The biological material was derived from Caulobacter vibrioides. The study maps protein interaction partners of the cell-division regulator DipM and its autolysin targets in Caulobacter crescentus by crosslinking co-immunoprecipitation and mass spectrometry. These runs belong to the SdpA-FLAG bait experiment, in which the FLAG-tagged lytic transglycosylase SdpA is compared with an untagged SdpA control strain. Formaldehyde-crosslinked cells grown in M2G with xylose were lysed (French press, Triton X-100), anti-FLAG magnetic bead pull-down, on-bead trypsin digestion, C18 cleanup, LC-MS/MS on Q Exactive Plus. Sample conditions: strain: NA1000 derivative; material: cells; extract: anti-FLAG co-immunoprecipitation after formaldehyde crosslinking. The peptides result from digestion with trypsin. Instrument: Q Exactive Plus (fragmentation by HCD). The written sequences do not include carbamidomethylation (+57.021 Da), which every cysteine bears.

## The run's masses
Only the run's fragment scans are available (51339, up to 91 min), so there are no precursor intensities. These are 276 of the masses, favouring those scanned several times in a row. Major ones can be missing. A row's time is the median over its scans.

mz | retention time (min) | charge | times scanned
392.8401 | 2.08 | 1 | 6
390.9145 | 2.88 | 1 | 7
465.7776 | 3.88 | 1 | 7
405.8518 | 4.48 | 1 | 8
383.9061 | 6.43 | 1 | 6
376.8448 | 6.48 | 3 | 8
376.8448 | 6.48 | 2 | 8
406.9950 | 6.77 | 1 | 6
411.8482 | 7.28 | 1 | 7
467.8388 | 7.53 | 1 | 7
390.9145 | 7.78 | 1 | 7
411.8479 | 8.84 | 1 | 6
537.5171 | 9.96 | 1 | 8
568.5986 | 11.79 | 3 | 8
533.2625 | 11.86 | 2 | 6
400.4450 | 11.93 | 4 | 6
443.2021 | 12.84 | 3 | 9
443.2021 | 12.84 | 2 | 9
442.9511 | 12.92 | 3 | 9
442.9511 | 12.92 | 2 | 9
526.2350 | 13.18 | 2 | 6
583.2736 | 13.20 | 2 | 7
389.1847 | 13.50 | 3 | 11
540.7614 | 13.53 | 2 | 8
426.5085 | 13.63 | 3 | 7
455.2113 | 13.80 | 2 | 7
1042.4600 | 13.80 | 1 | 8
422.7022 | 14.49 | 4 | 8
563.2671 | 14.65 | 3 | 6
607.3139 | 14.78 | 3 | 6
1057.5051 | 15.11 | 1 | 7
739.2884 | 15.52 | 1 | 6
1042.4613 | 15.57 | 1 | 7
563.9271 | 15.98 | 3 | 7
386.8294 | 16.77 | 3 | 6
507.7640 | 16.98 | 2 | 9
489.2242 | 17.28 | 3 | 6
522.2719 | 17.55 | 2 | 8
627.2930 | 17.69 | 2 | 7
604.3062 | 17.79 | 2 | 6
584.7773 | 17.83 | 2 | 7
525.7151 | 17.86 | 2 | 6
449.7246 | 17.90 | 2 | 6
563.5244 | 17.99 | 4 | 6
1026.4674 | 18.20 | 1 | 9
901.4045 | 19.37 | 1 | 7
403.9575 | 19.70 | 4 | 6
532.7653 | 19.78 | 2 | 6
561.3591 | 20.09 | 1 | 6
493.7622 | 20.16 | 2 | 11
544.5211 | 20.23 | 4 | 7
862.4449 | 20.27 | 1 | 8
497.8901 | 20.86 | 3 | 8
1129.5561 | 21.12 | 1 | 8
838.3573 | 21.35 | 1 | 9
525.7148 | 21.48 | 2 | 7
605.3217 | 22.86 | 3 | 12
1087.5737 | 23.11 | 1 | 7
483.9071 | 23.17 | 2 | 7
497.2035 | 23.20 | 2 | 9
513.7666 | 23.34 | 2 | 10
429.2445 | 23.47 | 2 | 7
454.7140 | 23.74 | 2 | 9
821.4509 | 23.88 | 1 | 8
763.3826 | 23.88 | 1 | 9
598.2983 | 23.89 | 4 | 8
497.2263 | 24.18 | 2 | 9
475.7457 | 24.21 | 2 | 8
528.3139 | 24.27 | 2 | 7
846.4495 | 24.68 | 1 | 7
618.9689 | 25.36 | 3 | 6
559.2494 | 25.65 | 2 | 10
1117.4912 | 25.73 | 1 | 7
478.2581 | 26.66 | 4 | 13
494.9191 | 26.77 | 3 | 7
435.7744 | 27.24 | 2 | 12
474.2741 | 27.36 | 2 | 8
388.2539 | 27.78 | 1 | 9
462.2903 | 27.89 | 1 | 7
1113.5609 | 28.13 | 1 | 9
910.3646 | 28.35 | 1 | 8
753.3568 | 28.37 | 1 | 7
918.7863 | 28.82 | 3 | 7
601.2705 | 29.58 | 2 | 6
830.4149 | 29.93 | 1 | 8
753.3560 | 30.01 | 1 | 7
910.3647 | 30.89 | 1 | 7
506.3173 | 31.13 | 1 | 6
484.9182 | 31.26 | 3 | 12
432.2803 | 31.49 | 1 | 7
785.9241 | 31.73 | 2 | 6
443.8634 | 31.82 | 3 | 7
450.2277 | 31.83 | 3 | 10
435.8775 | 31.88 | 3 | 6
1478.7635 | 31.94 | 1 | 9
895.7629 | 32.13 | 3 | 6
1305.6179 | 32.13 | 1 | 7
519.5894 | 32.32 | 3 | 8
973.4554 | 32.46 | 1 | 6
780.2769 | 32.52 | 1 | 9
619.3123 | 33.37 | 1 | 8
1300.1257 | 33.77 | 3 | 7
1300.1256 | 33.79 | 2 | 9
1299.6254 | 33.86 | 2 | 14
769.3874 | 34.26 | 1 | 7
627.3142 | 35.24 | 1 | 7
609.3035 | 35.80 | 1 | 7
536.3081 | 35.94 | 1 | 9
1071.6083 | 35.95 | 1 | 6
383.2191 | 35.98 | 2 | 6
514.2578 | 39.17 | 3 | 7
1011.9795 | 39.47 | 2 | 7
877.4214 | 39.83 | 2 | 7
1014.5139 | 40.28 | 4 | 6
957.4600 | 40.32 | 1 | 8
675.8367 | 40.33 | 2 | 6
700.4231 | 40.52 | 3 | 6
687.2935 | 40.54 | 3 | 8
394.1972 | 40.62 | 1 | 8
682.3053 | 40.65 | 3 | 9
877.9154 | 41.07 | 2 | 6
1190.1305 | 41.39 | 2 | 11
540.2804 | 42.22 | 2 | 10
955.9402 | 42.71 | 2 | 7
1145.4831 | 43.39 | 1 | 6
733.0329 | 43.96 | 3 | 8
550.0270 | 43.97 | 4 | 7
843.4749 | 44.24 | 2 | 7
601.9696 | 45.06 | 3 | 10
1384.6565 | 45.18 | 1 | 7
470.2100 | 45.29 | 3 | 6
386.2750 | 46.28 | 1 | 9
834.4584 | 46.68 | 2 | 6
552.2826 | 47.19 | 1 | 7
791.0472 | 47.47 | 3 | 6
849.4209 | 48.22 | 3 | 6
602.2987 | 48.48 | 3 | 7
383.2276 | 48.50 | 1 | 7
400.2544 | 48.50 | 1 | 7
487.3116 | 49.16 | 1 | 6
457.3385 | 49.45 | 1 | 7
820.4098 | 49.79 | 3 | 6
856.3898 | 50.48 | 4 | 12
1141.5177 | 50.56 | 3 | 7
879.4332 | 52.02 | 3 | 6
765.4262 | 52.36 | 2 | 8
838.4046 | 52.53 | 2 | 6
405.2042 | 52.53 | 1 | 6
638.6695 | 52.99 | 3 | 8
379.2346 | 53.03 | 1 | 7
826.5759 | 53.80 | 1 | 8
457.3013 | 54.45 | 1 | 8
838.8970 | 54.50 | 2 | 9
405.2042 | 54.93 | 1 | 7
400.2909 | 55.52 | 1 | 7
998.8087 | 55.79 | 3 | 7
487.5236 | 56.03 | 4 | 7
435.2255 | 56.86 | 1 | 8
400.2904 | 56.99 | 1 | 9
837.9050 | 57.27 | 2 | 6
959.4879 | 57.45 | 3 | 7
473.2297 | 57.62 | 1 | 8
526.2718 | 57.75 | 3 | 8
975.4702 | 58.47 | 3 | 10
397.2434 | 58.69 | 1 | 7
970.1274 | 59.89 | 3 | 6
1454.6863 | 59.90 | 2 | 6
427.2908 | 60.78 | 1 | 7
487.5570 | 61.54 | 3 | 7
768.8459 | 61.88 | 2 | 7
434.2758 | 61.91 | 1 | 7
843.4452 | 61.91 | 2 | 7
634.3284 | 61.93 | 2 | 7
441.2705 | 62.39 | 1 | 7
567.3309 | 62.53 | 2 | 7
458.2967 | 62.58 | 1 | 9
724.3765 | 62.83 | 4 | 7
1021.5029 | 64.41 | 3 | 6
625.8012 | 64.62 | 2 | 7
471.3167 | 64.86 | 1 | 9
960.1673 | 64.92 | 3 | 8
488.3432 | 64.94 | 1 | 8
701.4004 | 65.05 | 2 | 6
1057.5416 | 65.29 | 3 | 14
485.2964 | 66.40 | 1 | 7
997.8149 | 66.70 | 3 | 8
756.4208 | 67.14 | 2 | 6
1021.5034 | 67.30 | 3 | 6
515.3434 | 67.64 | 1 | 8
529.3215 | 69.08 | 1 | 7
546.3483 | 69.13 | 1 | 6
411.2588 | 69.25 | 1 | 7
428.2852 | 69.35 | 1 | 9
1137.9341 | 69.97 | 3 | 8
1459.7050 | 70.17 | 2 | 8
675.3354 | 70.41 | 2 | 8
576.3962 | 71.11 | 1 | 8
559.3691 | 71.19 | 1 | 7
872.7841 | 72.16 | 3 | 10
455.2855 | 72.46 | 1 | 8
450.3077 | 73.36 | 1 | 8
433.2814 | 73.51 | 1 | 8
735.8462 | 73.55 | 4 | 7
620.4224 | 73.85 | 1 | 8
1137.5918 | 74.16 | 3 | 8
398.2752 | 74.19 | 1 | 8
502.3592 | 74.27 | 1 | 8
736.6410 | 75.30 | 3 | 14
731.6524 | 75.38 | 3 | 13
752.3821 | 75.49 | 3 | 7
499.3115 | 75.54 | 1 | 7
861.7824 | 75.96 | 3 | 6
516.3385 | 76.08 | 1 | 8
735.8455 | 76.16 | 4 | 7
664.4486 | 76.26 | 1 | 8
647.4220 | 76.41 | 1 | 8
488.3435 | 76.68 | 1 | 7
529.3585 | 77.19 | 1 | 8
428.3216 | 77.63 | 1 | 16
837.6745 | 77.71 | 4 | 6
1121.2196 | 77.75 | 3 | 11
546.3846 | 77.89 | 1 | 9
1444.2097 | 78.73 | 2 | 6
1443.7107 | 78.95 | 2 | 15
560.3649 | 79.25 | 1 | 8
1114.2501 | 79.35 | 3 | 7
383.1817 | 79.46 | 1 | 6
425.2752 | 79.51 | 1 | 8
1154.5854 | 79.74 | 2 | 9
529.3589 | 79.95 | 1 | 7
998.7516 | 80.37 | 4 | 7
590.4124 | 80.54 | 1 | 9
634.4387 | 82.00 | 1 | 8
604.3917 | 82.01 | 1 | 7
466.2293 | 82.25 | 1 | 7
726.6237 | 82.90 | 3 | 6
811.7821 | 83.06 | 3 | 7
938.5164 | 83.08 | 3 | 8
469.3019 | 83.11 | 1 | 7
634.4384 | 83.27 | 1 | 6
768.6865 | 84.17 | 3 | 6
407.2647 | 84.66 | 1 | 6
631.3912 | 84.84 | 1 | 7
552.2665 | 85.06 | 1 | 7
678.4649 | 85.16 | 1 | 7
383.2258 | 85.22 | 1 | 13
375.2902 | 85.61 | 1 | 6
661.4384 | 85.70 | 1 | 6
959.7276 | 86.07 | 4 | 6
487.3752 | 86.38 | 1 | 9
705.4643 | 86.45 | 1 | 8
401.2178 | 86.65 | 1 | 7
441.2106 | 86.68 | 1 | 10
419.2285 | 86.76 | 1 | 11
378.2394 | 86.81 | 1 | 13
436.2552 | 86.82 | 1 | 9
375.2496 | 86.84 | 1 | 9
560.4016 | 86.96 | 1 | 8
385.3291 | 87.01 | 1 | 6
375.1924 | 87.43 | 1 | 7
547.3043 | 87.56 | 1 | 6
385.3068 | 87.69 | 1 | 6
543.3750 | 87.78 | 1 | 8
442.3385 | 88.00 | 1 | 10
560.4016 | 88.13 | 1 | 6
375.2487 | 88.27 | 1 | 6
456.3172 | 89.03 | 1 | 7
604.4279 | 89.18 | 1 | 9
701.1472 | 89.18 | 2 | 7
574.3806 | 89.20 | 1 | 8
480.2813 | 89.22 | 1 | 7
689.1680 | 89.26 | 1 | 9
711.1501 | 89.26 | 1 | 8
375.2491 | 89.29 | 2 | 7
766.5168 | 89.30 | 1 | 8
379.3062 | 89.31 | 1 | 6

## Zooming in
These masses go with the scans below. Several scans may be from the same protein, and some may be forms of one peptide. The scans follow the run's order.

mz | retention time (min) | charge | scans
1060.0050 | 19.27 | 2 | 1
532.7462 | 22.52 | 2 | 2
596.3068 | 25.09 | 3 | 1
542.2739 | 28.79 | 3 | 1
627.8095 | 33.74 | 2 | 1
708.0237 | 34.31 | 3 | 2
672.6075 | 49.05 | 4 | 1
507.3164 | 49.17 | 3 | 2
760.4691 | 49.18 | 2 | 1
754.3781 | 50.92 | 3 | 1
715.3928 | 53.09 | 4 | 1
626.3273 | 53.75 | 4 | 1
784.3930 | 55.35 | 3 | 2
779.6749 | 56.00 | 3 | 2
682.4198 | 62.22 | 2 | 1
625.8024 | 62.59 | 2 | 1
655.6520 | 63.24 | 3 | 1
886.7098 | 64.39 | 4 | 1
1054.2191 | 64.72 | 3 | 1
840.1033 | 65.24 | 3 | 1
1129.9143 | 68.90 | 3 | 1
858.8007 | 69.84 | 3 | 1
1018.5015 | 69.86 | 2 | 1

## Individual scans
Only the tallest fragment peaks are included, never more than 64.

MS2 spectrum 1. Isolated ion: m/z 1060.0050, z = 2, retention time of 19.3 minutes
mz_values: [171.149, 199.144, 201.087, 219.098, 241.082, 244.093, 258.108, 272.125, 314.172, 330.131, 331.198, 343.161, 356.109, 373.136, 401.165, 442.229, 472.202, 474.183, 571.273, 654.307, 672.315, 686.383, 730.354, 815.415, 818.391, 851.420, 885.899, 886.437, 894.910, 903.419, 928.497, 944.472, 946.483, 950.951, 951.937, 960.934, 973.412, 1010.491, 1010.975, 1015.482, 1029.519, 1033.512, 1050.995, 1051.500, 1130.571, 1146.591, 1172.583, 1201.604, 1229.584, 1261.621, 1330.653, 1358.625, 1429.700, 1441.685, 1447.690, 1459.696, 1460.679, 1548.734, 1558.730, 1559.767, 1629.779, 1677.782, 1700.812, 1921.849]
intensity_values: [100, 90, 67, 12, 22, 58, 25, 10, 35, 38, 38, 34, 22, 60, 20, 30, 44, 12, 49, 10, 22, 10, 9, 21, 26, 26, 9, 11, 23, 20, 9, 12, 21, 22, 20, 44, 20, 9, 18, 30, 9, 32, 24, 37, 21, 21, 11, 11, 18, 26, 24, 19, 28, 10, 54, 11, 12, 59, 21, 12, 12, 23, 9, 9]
Matched peaks: y2 at 219.10 | y8 at 818.39 | y9 at 946.48 | y10 at 1033.51 | y11 at 1146.59 | y12 at 1261.62 | y14 at 1447.69 | y15 at 1548.73 | y16 at 1677.78 | y17^2+ at 903.42 | y18^2+ at 960.93 | b2 at 199.14 | b3 at 314.17 | b4 at 442.23 | b5 at 571.27 | b6 at 672.32 | b9 at 973.41 | b13 at 1429.70 | b14 at 1558.73 | b15 at 1629.78 | b15^2+ at 815.42 | b16 at 1700.81 | b17^2+ at 886.44 | b18^2+ at 950.95 | b19^2+ at 1015.48 | y2-18 at 201.09 | y3-18 at 330.13 | y4-18 at 401.17 | y5-18 at 472.20 | y17-17^2+ at 894.91 | y18-18^2+ at 951.94 | b6-18 at 654.31 | a2 at 171.15 | prec-18^2+ at 1051.00 | prec-17^2+ at 1051.50 | internal DQ at 244.09 | internal QE at 258.11 | internal EAA at 272.13 | internal VDQ at 343.16 | internal DQE at 373.14 | internal DQET at 474.18
Hits: {"VVDQETGEDLSKKEAAAEEA": "very strong, 99%"}
Protein: Polyribonucleotide nucleotidyltransferase (pnp, B8GWZ0)

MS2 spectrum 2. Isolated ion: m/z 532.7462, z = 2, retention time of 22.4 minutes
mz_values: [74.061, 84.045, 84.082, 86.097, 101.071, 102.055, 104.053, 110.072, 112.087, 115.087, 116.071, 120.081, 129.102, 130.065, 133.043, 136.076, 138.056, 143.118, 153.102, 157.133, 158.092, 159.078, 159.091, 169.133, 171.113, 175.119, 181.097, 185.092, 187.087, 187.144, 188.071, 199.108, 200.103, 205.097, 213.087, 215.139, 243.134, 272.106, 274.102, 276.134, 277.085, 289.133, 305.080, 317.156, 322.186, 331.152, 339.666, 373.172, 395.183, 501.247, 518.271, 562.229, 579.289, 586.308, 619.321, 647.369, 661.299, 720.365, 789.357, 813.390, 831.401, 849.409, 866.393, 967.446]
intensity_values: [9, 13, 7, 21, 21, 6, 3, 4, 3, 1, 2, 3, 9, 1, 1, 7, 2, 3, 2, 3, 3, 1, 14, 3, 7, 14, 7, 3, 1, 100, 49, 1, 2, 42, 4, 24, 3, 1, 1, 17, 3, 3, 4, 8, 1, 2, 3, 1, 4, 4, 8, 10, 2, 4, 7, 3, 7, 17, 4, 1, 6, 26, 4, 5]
Matched peaks: none made
Hits: not identified

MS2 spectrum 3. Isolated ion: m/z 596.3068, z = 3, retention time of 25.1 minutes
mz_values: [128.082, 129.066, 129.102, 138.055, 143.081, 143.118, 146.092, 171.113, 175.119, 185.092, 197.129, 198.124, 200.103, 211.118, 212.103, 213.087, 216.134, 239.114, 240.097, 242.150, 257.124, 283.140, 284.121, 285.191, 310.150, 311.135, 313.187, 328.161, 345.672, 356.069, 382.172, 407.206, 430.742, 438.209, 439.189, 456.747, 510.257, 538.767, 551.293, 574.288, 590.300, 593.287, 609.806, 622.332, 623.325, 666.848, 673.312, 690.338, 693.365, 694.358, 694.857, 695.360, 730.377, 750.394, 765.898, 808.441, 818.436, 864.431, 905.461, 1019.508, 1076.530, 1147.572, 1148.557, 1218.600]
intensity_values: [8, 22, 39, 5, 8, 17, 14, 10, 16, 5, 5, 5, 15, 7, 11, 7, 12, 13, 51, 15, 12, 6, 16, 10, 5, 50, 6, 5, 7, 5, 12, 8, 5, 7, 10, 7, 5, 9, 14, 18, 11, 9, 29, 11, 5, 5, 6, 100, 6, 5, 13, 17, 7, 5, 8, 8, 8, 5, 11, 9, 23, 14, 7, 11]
Matched peaks: y1 at 175.12 | y3 at 407.21 | y4 at 593.29 | y5 at 690.34 | y5^2+ at 345.67 | y6 at 818.44 | y7 at 905.46 | y8 at 1019.51 | y8^2+ at 510.26 | y9 at 1076.53 | y9^2+ at 538.77 | y10 at 1147.57 | y10^2+ at 574.29 | y11 at 1218.60 | y11^2+ at 609.81 | y13^2+ at 694.86 | y14^2+ at 730.38 | y15^2+ at 765.90 | b2 at 257.12 | b3 at 328.16 | y5-17 at 673.31 | b2-18 at 239.11 | b2-17 at 240.10 | b3-18 at 310.15 | b3-17 at 311.14 | b4-17 at 382.17 | b5-18 at 438.21 | b5-17 at 439.19 | b6-18 at 551.29 | b7-18 at 622.33 | b8-18 at 693.37 | b8-17 at 694.36 | b9-18 at 750.39 | b10-18 at 864.43 | prec-18^3+ at 590.30 | internal AG at 129.07 | internal AA at 143.08 | internal GI-28 at 143.12 | internal GI at 171.11 | internal SK-18 at 198.12 | internal QA at 200.10 | internal SK at 216.13 | internal AGI at 242.15 | internal SKP at 313.19 | y13^2+ M+1 at 695.36
Hits: {"QQAAGIAAGNSKPWMTR": "very strong, 99%"}
Protein: Uncharacterized protein (CCNA_00427, A0A0H3C5D8)

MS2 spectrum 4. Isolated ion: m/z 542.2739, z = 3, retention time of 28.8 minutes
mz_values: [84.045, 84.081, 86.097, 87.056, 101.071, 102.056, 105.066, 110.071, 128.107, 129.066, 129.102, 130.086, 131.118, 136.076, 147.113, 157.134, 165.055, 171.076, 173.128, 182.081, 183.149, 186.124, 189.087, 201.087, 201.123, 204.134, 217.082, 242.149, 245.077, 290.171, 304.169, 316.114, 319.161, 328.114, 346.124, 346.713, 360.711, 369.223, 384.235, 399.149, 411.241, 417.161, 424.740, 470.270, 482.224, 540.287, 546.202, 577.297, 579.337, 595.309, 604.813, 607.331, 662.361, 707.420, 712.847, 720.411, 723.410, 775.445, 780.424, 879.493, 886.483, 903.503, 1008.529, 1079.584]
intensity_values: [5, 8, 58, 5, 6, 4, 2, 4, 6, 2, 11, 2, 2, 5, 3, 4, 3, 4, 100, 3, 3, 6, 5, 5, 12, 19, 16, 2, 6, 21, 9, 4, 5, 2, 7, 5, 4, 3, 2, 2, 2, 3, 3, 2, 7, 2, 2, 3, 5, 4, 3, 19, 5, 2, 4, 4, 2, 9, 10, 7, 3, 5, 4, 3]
Matched peaks: y1 at 147.11 | y2 at 204.13 | y3 at 319.16 | y4 at 482.22 | y5 at 595.31 | y6 at 723.41 | y7 at 780.42 | y8 at 879.49 | y9 at 1008.53 | y10^2+ at 540.29 | y11^2+ at 604.81 | y13^2+ at 712.85 | b2 at 201.12 | y1-18 at 129.10 | y1-17 at 130.09 | y2-18 at 186.12 | y5-18 at 577.30 | a2 at 173.13 | internal TD-28 at 189.09 | internal EA at 201.09 | internal TD at 217.08 | internal DE at 245.08 | internal DEA at 316.11 | internal TDE-18 at 328.11 | internal TDE at 346.12 | internal TDEA at 417.16 | imm. E-18 at 84.05 | imm. K-17 at 84.08 | imm. L/I at 86.10 | imm. E at 102.06 | imm. Y at 136.08
Hits: {"SITDEAEVGKIYDGK": "very strong, 99%"}
Protein: Polyribonucleotide nucleotidyltransferase (pnp, B8GWZ0)

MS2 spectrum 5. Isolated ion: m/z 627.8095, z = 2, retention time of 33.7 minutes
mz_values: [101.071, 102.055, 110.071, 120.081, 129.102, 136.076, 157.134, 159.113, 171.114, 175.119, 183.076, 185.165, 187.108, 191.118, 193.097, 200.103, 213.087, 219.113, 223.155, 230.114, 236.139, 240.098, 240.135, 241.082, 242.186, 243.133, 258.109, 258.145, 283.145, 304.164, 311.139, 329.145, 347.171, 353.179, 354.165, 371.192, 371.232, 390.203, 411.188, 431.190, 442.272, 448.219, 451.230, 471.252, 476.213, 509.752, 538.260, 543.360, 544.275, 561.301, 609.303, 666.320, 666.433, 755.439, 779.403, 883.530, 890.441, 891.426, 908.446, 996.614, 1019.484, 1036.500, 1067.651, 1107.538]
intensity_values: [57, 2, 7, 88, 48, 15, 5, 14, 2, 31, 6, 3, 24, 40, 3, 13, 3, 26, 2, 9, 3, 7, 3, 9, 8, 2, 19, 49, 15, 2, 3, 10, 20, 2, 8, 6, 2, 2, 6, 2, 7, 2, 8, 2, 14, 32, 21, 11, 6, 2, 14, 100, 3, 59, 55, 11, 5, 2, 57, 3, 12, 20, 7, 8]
Matched peaks: y1 at 175.12 | y2 at 304.16 | y3 at 451.23 | y4 at 538.26 | y5 at 609.30 | y6 at 666.32 | y7 at 779.40 | y7^2+ at 390.20 | y8 at 908.45 | y9 at 1036.50 | y10 at 1107.54 | b2 at 219.11 | b3 at 347.17 | b4 at 476.21 | y8-18 at 890.44 | y8-17 at 891.43 | y9-17 at 1019.48 | y9-18^2+ at 509.75 | a2 at 191.12 | a4 at 448.22 | internal LG at 171.11 | internal AQ at 200.10 | internal QE-28 at 230.11 | internal QE-18 at 240.10 | internal EL at 243.13 | internal QE at 258.11 | internal AQE at 329.15 | internal QEL-18 at 353.18 | internal QEL at 371.19 | imm. Q at 101.07 | imm. E at 102.06 | imm. F at 120.08
Hits: {"FAQELGASFER": "very strong, 99%"}
Protein: 2-oxoglutarate-dependent ethylene/succinate-forming enzyme (CCNA_00200, A0A0H3C4P2)

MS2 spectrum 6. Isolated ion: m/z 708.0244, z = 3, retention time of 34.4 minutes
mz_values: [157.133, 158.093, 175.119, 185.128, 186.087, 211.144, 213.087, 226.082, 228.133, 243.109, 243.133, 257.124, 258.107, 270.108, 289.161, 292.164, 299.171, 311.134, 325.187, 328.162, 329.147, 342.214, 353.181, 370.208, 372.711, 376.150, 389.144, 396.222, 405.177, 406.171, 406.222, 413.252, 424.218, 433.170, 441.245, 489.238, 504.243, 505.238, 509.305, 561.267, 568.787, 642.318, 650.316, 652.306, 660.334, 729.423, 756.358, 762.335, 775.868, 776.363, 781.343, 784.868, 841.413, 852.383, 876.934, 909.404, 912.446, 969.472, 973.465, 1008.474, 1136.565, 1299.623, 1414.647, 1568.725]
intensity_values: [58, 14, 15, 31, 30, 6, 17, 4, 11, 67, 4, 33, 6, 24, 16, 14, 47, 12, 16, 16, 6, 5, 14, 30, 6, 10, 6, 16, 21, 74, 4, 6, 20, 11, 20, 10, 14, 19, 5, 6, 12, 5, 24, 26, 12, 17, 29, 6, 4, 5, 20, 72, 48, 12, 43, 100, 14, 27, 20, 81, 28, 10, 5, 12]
Matched peaks: y1 at 175.12 | y2 at 289.16 | y4 at 489.24 | y5 at 652.31 | y6 at 781.34 | y7 at 852.38 | y8 at 909.40 | y9 at 1008.47 | y10 at 1136.57 | y10^2+ at 568.79 | y11 at 1299.62 | y11^2+ at 650.32 | y12 at 1414.65 | y13^2+ at 756.36 | y14 at 1568.73 | y14^2+ at 784.87 | y15^2+ at 841.41 | y16^2+ at 876.93 | y17^2+ at 912.45 | y18^2+ at 969.47 | b2 at 185.13 | b3 at 299.17 | b4 at 370.21 | b5 at 441.25 | y1-17 at 158.09 | y14-18^2+ at 775.87 | y14-17^2+ at 776.36 | b4-17 at 353.18 | b5-17 at 424.22 | a2 at 157.13 | a4 at 342.21 | a5 at 413.25 | internal NA at 186.09 | internal PD at 213.09 | internal LN at 228.13 | internal NAA at 257.12 | internal GAE at 258.11 | internal GPD at 270.11 | internal YK at 292.16 | internal PDY at 376.15 | internal GPDY at 433.17 | internal PDYK at 504.24 | internal PDYKVG at 660.33
Hits: {"ALNAALGPDYKVGAEYAENR": "very strong, 99%"}
Protein: Uncharacterized protein (CCNA_03889, A0A0H3ICS0)

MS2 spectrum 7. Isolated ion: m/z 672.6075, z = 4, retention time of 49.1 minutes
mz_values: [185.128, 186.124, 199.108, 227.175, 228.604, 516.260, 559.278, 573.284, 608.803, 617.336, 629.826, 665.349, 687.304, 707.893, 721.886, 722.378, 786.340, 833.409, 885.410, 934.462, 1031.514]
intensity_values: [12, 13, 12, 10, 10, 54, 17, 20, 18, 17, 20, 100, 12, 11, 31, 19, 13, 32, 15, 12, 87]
Matched peaks: y5 at 617.34 | y7 at 833.41 | y8 at 934.46 | y9 at 1031.51 | y9^2+ at 516.26 | b2 at 186.12 | b11^2+ at 573.28 | b12^2+ at 629.83 | b13^2+ at 665.35 | b14^2+ at 721.89 | internal LA at 185.13 | internal TP at 199.11 | internal LI at 227.18
Hits: {"GKMTQDKADAVLALITPTTDYAHVK": "strong, 90%"}
Protein: Multifunctional fatty acid oxidation complex subunit alpha FadJ (CCNA_00074, A0A0H3C4F3)

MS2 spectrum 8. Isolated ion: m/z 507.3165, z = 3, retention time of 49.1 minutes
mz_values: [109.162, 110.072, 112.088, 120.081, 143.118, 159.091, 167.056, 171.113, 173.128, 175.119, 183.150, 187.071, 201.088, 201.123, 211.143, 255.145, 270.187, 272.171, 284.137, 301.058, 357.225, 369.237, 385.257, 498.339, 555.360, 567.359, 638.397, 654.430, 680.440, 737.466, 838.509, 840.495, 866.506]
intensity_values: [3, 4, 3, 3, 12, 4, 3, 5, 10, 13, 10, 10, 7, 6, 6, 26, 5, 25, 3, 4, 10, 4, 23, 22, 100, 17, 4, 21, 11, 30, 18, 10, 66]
Matched peaks: y1 at 175.12 | y2 at 272.17 | y3 at 385.26 | y4 at 498.34 | y5 at 555.36 | y6 at 654.43 | y8 at 840.50 | b2 at 201.12 | b3 at 357.23 | b5 at 567.36 | b6 at 680.44 | b7 at 737.47 | b7^2+ at 369.24 | b8 at 866.51 | y2-17 at 255.15 | a2 at 173.13 | a8 at 838.51 | internal LG-28 at 143.12 | internal LG at 171.11 | internal PI-28 at 183.15 | internal GE at 187.07 | internal PI at 211.14 | imm. R-17 at 112.09
Hits: {"TVRPILGEVGILPR": "very strong, 99%"}
Protein: Polyribonucleotide nucleotidyltransferase (pnp, B8GWZ0)

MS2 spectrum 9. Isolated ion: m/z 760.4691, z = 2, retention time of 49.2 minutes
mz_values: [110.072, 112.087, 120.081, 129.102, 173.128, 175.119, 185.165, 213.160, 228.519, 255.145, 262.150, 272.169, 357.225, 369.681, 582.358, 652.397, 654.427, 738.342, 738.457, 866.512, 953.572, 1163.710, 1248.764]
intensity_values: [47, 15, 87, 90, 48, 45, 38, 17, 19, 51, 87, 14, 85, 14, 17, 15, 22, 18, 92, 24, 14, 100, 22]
The same neutral mass as scan 8, at another charge and at about the same time. Recurring here: that scan's b3, b8, y1, y2 and y6.
Matched peaks: y1 at 175.12 | y2 at 272.17 | y6 at 654.43 | y9 at 953.57 | y11 at 1163.71 | y11^2+ at 582.36 | b3 at 357.23 | b8 at 866.51 | b12 at 1248.76 | y2-17 at 255.15 | a2 at 173.13 | imm. R-17 at 112.09
Hits: {"TVRPILGEVGILPR": "strong, 90%"}
Protein: Polyribonucleotide nucleotidyltransferase (pnp, B8GWZ0)

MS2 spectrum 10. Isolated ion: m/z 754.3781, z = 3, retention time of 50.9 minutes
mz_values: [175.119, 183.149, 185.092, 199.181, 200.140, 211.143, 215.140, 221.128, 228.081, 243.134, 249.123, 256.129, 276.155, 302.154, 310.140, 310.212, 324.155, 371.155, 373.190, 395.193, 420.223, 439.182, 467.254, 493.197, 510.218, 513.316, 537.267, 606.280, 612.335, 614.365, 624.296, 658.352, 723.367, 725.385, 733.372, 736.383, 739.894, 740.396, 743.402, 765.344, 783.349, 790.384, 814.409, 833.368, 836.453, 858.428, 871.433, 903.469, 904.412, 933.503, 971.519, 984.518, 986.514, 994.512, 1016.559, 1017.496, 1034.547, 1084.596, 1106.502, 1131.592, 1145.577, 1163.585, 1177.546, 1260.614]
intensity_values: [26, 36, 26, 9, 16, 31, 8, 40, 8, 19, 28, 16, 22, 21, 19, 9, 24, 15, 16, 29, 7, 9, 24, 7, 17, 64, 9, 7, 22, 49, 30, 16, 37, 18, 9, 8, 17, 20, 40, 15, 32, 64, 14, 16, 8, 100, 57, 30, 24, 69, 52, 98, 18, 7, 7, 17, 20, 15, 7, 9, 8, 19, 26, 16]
Matched peaks: y1 at 175.12 | y4 at 513.32 | y5 at 614.37 | y6 at 743.40 | y7 at 858.43 | y8 at 971.52 | y9 at 1084.60 | y13^2+ at 739.89 | y18^2+ at 994.51 | b8 at 783.35 | b11 at 1106.50 | b12 at 1177.55 | y6-18 at 725.39 | b2-18 at 185.09 | b3-18 at 256.13 | b8-18 at 765.34 | internal PPD at 310.14 | internal PPE at 324.16 | internal EAPP at 395.19 | internal PPDE at 439.18 | internal PPDEA at 510.22 | y13^2+ M+1 at 740.40
Hits: {"TTAPPDEAPPEALLDETPIQR": "very strong, 99%"}
Protein: Uncharacterized protein (CCNA_00427, A0A0H3C5D8)

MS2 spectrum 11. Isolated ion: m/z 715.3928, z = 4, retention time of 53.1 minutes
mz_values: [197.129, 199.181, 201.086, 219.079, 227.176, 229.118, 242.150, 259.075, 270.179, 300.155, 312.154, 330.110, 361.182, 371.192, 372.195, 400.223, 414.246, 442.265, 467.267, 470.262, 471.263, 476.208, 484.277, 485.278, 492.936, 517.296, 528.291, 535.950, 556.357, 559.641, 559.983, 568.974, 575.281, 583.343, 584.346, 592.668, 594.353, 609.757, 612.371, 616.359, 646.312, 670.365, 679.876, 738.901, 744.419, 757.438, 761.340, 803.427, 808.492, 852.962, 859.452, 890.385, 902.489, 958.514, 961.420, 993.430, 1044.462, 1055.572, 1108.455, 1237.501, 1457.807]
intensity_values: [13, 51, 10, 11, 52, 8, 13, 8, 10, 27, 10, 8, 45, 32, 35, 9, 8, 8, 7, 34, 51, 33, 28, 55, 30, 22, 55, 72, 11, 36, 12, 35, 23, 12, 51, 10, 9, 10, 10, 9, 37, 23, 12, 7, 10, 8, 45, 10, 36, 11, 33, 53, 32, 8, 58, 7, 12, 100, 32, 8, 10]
Matched peaks: y5 at 517.30 | y6 at 616.36 | y7 at 744.42 | y8 at 859.45 | y9 at 958.51 | y10 at 1055.57 | y10^2+ at 528.29 | b2 at 219.08 | b13^2+ at 670.37 | b14^2+ at 738.90 | b14^3+ at 492.94 | b15^2+ at 803.43 | b15^3+ at 535.95 | b16^2+ at 852.96 | b16^3+ at 568.97 | b17^2+ at 902.49 | y4-18 at 400.22 | internal VEA at 300.16 | internal PVD at 312.15 | internal VEAA at 371.19
Hits: {"SMKPAEALANKVVHEVVPVDQVVEAAK": "strong, 90%"}
Protein: Multifunctional fatty acid oxidation complex subunit alpha FadJ (CCNA_00074, A0A0H3C4F3)

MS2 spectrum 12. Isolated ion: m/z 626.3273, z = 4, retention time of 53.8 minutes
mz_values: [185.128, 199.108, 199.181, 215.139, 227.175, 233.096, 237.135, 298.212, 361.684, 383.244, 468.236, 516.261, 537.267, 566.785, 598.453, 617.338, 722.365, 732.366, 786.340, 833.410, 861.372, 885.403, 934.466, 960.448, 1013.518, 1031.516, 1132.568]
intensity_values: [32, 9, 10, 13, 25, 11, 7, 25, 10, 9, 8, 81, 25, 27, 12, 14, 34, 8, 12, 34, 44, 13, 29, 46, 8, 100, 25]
Compared with scan 7, this peptide measures about 185.12 Da lighter. Recurring here: that scan's y5, y7, y8, y9 and y9^2+. Moved by the same mass, divided by the ion's charge: that scan's b12^2+ to 537.27 (b10^2+ here).
Matched peaks: y3 at 383.24 | y5 at 617.34 | y6 at 732.37 | y7 at 833.41 | y8 at 934.47 | y9 at 1031.52 | y9^2+ at 516.26 | y10 at 1132.57 | y10^2+ at 566.79 | b2 at 233.10 | b8 at 861.37 | b9 at 960.45 | b10^2+ at 537.27 | y9-18 at 1013.52 | internal LA at 185.13 | internal TP at 199.11 | internal LI-28 at 199.18 | internal IT at 215.14 | internal LI at 227.18 | internal HV at 237.14 | internal LAL at 298.21
Hits: {"MTQDKADAVLALITPTTDYAHVK": "very strong, 99%"}
Protein: Multifunctional fatty acid oxidation complex subunit alpha FadJ (CCNA_00074, A0A0H3C4F3)

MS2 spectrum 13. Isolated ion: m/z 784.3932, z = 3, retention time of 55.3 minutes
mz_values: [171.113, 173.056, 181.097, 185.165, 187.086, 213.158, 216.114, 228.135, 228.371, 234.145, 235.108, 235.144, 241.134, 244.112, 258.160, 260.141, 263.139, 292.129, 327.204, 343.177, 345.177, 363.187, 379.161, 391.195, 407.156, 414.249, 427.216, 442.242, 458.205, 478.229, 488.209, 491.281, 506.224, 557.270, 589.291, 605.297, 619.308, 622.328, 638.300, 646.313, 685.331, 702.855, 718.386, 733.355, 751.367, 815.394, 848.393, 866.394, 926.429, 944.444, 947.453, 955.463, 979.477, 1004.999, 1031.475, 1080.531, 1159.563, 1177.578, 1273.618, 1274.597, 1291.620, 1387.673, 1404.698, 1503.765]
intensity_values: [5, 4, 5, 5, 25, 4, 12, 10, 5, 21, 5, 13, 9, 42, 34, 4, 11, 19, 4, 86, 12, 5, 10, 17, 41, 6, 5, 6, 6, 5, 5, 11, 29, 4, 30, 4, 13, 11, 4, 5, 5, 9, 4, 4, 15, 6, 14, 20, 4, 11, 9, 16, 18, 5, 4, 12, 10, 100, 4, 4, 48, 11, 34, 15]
Matched peaks: y2 at 234.15 | y3 at 363.19 | y4 at 491.28 | y5 at 622.33 | y6 at 751.37 | y7 at 866.39 | y8 at 979.48 | y9 at 1080.53 | y10 at 1177.58 | y10^2+ at 589.29 | y11 at 1291.62 | y11^2+ at 646.31 | y12 at 1404.70 | y12^2+ at 702.86 | y13 at 1503.77 | y17^2+ at 955.46 | y18^2+ at 1005.00 | b3 at 343.18 | b4 at 442.24 | b5 at 557.27 | b7 at 685.33 | b8 at 848.39 | b9 at 947.45 | y3-18 at 345.18 | y5-17 at 605.30 | y6-18 at 733.36 | y10-18 at 1159.56 | y11-18 at 1273.62 | y11-17 at 1274.60 | y12-17 at 1387.67 | a4 at 414.25 | internal DG at 173.06 | internal VL-28 at 185.17 | internal VL at 213.16 | internal LN at 228.14 | internal AY at 235.11 | internal YV-28 at 235.14 | internal MK at 260.14 | internal YV at 263.14 | internal GAY at 292.13 | internal VLN at 327.20 | internal GAYV at 391.20 | internal DGAY at 407.16 | internal PTLD at 427.22 | internal GWVD at 458.21
Hits: {"VGWVDGAYVLNPTLDEMKESK": "very strong, 99%"}
Protein: Polyribonucleotide nucleotidyltransferase (pnp, B8GWZ0)

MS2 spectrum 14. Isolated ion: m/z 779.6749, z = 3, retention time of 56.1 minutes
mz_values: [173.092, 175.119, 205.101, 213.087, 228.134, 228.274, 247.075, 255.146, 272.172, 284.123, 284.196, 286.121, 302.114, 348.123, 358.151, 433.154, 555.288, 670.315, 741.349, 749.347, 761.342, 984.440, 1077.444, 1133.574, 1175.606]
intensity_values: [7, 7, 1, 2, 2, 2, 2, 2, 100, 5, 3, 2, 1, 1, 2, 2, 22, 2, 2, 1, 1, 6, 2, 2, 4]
Matched peaks: y1 at 175.12 | y2 at 272.17 | y5 at 555.29 | y6 at 670.32 | y7 at 741.35 | y10 at 984.44 | b2 at 173.09 | y2-17 at 255.15 | b3-18 at 286.12 | internal DP at 213.09 | internal MD at 247.08 | internal ADP at 284.12 | internal DW at 302.11 | internal TMD at 348.12 | internal GHY at 358.15 | internal MDW at 433.15
Hits: {"ATMDWFMGHYIGADADPADPR": "strong, 90%"}
Protein: Acetyl esterase (CCNA_00810, A0A0H3C6L6)

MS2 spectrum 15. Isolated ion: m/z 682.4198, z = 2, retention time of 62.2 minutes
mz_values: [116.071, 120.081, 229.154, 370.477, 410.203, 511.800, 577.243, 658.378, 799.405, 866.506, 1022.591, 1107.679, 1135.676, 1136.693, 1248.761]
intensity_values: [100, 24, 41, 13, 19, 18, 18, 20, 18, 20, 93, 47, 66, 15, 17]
Relative to scan 9, the neutral mass is about 156.10 Da lighter. The peaks in common include scan 9's b8 and b12. Moved by the same mass: that scan's y2 to 116.07 (y1 here).
Matched peaks: y1 at 116.07 | y2 at 229.15 | b8 at 866.51 | b10 at 1022.59 | b10^2+ at 511.80 | b11 at 1135.68 | b12 at 1248.76 | a11 at 1107.68
Hits: {"TVRPILGEVGILP": "strong, 90%"}
Protein: Polyribonucleotide nucleotidyltransferase (pnp, B8GWZ0)

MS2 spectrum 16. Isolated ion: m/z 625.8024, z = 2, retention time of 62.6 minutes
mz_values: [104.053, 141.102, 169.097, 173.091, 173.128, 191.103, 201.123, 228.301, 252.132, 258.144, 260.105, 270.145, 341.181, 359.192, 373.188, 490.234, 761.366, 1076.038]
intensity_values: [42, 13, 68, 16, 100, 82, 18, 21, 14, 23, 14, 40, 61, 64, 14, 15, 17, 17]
Matched peaks: none made
Hits: unassigned

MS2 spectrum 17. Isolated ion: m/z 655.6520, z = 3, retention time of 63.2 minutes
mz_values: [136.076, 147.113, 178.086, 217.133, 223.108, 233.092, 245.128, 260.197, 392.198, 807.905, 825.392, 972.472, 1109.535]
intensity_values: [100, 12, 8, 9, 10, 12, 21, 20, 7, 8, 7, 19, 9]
Matched peaks: y1 at 147.11 | y2 at 260.20 | y7 at 825.39 | y8 at 972.47 | y9 at 1109.54 | b2-18 at 233.09 | a2 at 223.11 | internal PF-28 at 217.13 | internal PF at 245.13 | internal PFF at 392.20 | imm. Y at 136.08
Hits: {"YSTPFFLHFASDYEIK": "strong, 90%"}
Protein: 2-oxoglutarate-dependent ethylene/succinate-forming enzyme (CCNA_00200, A0A0H3C4P2)

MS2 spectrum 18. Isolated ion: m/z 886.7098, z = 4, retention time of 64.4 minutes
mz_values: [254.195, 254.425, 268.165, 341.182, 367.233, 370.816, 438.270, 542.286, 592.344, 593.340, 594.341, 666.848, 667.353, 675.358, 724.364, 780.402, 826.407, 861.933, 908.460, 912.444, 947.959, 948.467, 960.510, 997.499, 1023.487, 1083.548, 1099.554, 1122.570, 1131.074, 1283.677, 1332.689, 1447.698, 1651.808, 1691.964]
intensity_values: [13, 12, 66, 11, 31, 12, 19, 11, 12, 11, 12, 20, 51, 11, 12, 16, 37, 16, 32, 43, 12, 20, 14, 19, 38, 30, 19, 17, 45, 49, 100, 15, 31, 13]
Matched peaks: y5 at 594.34 | y7 at 780.40 | y8 at 908.46 | y9 at 1023.49 | y10 at 1122.57 | y12 at 1332.69 | y12^2+ at 666.85 | y13 at 1447.70 | y13^2+ at 724.36 | y15 at 1651.81 | y15^2+ at 826.41 | y16^2+ at 861.93 | y17^2+ at 912.44 | y18^2+ at 947.96 | y19^2+ at 997.50 | y22^2+ at 1131.07 | b11 at 1099.55 | b13 at 1283.68 | internal PAV at 268.17 | internal PDK at 341.18 | internal PAVV at 367.23 | internal PAVVA at 438.27 | y18^2+ M+1 at 948.47
Hits: {"LSPDKTADLTGLAPAVVATAGFDPLVDQGEGYAKR": "strong, 90%"}
Protein: Acetyl esterase (CCNA_00810, A0A0H3C6L6)

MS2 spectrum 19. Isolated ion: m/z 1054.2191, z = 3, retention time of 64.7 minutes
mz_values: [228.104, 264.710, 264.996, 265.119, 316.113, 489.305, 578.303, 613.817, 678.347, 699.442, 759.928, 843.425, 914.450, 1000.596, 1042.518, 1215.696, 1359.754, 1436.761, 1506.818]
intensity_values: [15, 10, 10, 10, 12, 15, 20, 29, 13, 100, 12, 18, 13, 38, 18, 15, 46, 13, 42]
Matched peaks: y5 at 489.31 | y7 at 699.44 | y10 at 1000.60 | y12 at 1215.70 | y14 at 1359.75 | y15 at 1506.82 | b8 at 843.43 | b9 at 914.45 | b10 at 1042.52 | b11^2+ at 578.30 | b12^2+ at 613.82 | b13^2+ at 678.35 | internal AED at 316.11
Hits: {"ADVTQKAEAQLAEDAIFGSNTSTLPITGLAK": "strong, 90%"}
Protein: Multifunctional fatty acid oxidation complex subunit alpha FadJ (CCNA_00074, A0A0H3C4F3)

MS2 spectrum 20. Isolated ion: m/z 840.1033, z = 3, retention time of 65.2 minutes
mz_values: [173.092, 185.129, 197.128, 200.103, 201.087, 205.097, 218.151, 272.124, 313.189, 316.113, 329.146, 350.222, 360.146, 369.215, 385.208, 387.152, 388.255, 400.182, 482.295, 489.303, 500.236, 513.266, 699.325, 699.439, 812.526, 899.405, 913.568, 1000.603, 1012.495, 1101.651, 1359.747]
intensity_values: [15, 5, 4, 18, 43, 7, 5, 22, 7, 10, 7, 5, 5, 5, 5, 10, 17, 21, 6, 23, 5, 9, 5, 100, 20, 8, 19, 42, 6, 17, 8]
Relative to scan 19, this peptide measures about 642.35 Da lighter. The peaks in common include that scan's y5, y7, y10 and y14.
Matched peaks: y2 at 218.15 | y4 at 388.26 | y5 at 489.30 | y7 at 699.44 | y7^2+ at 350.22 | y8 at 812.53 | y9 at 913.57 | y10 at 1000.60 | y11 at 1101.65 | y14 at 1359.75 | b2 at 201.09 | b3 at 272.12 | b4 at 400.18 | b5 at 513.27 | b9 at 899.41 | b10 at 1012.50 | a2 at 173.09 | internal LA at 185.13 | internal AQ at 200.10 | internal FG at 205.10 | internal AQL at 313.19 | internal AED at 316.11 | internal EAQ at 329.15 | internal PITG at 369.22 | internal AEDA at 387.15 | internal PITGL at 482.30
Hits: {"AEAQLAEDAIFGSNTSTLPITGLAK": "very strong, 99%"}
Protein: Multifunctional fatty acid oxidation complex subunit alpha FadJ (CCNA_00074, A0A0H3C4F3)

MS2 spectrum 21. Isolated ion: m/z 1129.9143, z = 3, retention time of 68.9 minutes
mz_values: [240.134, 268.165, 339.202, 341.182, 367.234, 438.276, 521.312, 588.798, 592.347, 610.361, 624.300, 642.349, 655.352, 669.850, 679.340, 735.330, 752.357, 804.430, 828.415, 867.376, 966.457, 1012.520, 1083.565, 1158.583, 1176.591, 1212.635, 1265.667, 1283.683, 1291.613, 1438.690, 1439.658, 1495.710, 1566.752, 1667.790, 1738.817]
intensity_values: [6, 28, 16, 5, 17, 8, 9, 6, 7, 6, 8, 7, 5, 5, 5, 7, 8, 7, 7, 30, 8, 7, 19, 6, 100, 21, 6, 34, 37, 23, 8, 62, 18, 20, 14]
Relative to scan 18, the neutral mass is about 156.09 Da lighter. Shared peaks include that scan's b13. Moved by the same mass, divided by the ion's charge: scan 18's y7 to 624.30 (y6 here), y8 to 752.36 (y7 here), y12 to 1176.59 (y11 here), y12^2+ to 588.80 (y11^2+ here), y13 to 1291.61 (y12 here).
Matched peaks: y6 at 624.30 | y7 at 752.36 | y8 at 867.38 | y9 at 966.46 | y11 at 1176.59 | y11^2+ at 588.80 | y12 at 1291.61 | y13 at 1438.69 | y14 at 1495.71 | y15 at 1566.75 | y16 at 1667.79 | y17 at 1738.82 | b6 at 642.35 | b8 at 828.42 | b12 at 1212.64 | b13 at 1283.68 | y7-17 at 735.33 | y11-18 at 1158.58 | b13-18 at 1265.67 | internal APA at 240.13 | internal PAV at 268.17 | internal GLAP at 339.20 | internal PDK at 341.18 | internal PAVV at 367.23
Hits: {"LSPDKTADLTGLAPAVVATAGFDPLVDQGEGYAK": "strong, 90%"}
Protein: Acetyl esterase (CCNA_00810, A0A0H3C6L6)

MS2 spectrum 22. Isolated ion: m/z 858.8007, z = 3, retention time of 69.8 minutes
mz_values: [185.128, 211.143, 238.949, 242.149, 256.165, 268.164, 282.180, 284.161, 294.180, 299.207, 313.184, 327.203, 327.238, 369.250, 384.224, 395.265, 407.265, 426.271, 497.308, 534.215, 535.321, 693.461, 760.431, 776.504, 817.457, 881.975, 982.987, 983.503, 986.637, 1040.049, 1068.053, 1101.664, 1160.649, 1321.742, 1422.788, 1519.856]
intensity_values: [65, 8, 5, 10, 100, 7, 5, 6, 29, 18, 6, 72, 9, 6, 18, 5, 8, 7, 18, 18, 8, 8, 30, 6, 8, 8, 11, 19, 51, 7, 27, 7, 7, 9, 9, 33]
Matched peaks: y2 at 294.18 | y3 at 407.27 | y5 at 535.32 | y5^2+ at 268.16 | y7 at 776.50 | y9 at 986.64 | y10 at 1101.66 | y12 at 1321.74 | y13 at 1422.79 | y14 at 1519.86 | y14^2+ at 760.43 | y15^2+ at 817.46 | y16^2+ at 881.98 | y18^2+ at 982.99 | y20^2+ at 1068.05 | b2 at 185.13 | b3 at 256.17 | b4 at 327.20 | b6 at 497.31 | b21-18^2+ at 1040.05 | a4 at 299.21 | internal PL at 211.14 | internal ALG at 242.15 | internal AALG at 313.18 | internal IAAL at 369.25 | internal PTGYD at 534.22
Hits: {"AIAALGLSDENPTGYDPLKLGAIFK": "very strong, 99%"}
Protein: Polyribonucleotide nucleotidyltransferase (pnp, B8GWZ0)

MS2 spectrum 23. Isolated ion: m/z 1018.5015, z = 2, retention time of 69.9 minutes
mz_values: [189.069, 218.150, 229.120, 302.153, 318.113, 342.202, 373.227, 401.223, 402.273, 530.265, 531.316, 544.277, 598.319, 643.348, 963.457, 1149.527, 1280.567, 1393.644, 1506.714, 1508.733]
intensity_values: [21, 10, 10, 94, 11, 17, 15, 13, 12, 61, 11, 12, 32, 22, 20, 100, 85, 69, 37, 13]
Matched peaks: y2 at 218.15 | y4 at 402.27 | y5 at 531.32 | y9 at 963.46 | y11 at 1149.53 | y12 at 1280.57 | y13 at 1393.64 | b2 at 189.07 | b3 at 302.15 | b4 at 401.22 | b5 at 530.27 | b6 at 643.35 | a4 at 373.23 | internal VE at 229.12 | internal MGE at 318.11 | internal LVE at 342.20
Hits: {"MGLVEIIMGEETSDEALAK": "very strong, 99%"}
Protein: Multifunctional fatty acid oxidation complex subunit alpha FadJ (CCNA_00074, A0A0H3C4F3)

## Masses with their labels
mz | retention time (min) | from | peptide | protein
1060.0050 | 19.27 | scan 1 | VVDQETGEDLSKKEAAAEEA | pnp
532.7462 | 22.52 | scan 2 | unknown | -
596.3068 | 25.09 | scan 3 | QQAAGIAAGNSKPWMTR | Uncharacterized protein (A0A0H3C5D8)
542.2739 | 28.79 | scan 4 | SITDEAEVGKIYDGK | pnp
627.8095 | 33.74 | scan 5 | FAQELGASFER | 2-oxoglutarate-dependent ethylene/succinate-forming enzyme (A0A0H3C4P2)
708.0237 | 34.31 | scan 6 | ALNAALGPDYKVGAEYAENR | Uncharacterized protein (A0A0H3ICS0)
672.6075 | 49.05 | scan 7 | GKMTQDKADAVLALITPTTDYAHVK | Multifunctional fatty acid oxidation complex subunit alpha FadJ (A0A0H3C4F3)
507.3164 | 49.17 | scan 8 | TVRPILGEVGILPR | pnp
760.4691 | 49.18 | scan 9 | TVRPILGEVGILPR | pnp
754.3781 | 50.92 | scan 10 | TTAPPDEAPPEALLDETPIQR | Uncharacterized protein (A0A0H3C5D8)
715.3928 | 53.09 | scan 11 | SMKPAEALANKVVHEVVPVDQVVEAAK | Multifunctional fatty acid oxidation complex subunit alpha FadJ (A0A0H3C4F3)
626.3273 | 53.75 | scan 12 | MTQDKADAVLALITPTTDYAHVK | Multifunctional fatty acid oxidation complex subunit alpha FadJ (A0A0H3C4F3)
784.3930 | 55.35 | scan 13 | VGWVDGAYVLNPTLDEMKESK | pnp
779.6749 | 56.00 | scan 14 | ATMDWFMGHYIGADADPADPR | Acetyl esterase (A0A0H3C6L6)
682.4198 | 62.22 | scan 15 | TVRPILGEVGILP | pnp
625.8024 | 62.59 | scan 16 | unknown | -
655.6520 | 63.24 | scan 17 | YSTPFFLHFASDYEIK | 2-oxoglutarate-dependent ethylene/succinate-forming enzyme (A0A0H3C4P2)
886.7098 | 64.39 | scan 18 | LSPDKTADLTGLAPAVVATAGFDPLVDQGEGYAKR | Acetyl esterase (A0A0H3C6L6)
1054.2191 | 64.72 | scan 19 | ADVTQKAEAQLAEDAIFGSNTSTLPITGLAK | Multifunctional fatty acid oxidation complex subunit alpha FadJ (A0A0H3C4F3)
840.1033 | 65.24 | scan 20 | AEAQLAEDAIFGSNTSTLPITGLAK | Multifunctional fatty acid oxidation complex subunit alpha FadJ (A0A0H3C4F3)
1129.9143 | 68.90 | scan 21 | LSPDKTADLTGLAPAVVATAGFDPLVDQGEGYAK | Acetyl esterase (A0A0H3C6L6)
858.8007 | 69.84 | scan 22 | AIAALGLSDENPTGYDPLKLGAIFK | pnp
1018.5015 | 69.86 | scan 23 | MGLVEIIMGEETSDEALAK | Multifunctional fatty acid oxidation complex subunit alpha FadJ (A0A0H3C4F3)

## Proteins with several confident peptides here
- Scans 1, 4, 8, 9, 13, 15 and 22: 6 peptides of Polyribonucleotide nucleotidyltransferase (pnp, B8GWZ0). These scans cover residues 154-174, 276-300, 325-338, 616-630 and 693-712 of its 712 residues.
- Scans 3 and 10: 2 peptides of Uncharacterized protein (CCNA_00427, A0A0H3C5D8). These scans cover residues 2-22 and 46-62 of its 62 residues.
- Scans 5 and 17: 2 peptides of 2-oxoglutarate-dependent ethylene/succinate-forming enzyme (CCNA_00200, A0A0H3C4P2). These scans cover residues 21-31 and 262-277 of its 311 residues.
- Scans 7, 11, 12, 19, 20 and 23: 6 peptides of Multifunctional fatty acid oxidation complex subunit alpha FadJ (CCNA_00074, A0A0H3C4F3). These scans cover residues 181-207, 377-401, 418-448 and 468-486 of its 733 residues.
- Scans 14, 18 and 21: 3 peptides of Acetyl esterase (CCNA_00810, A0A0H3C6L6). These scans cover residues 275-330 of its 380 residues.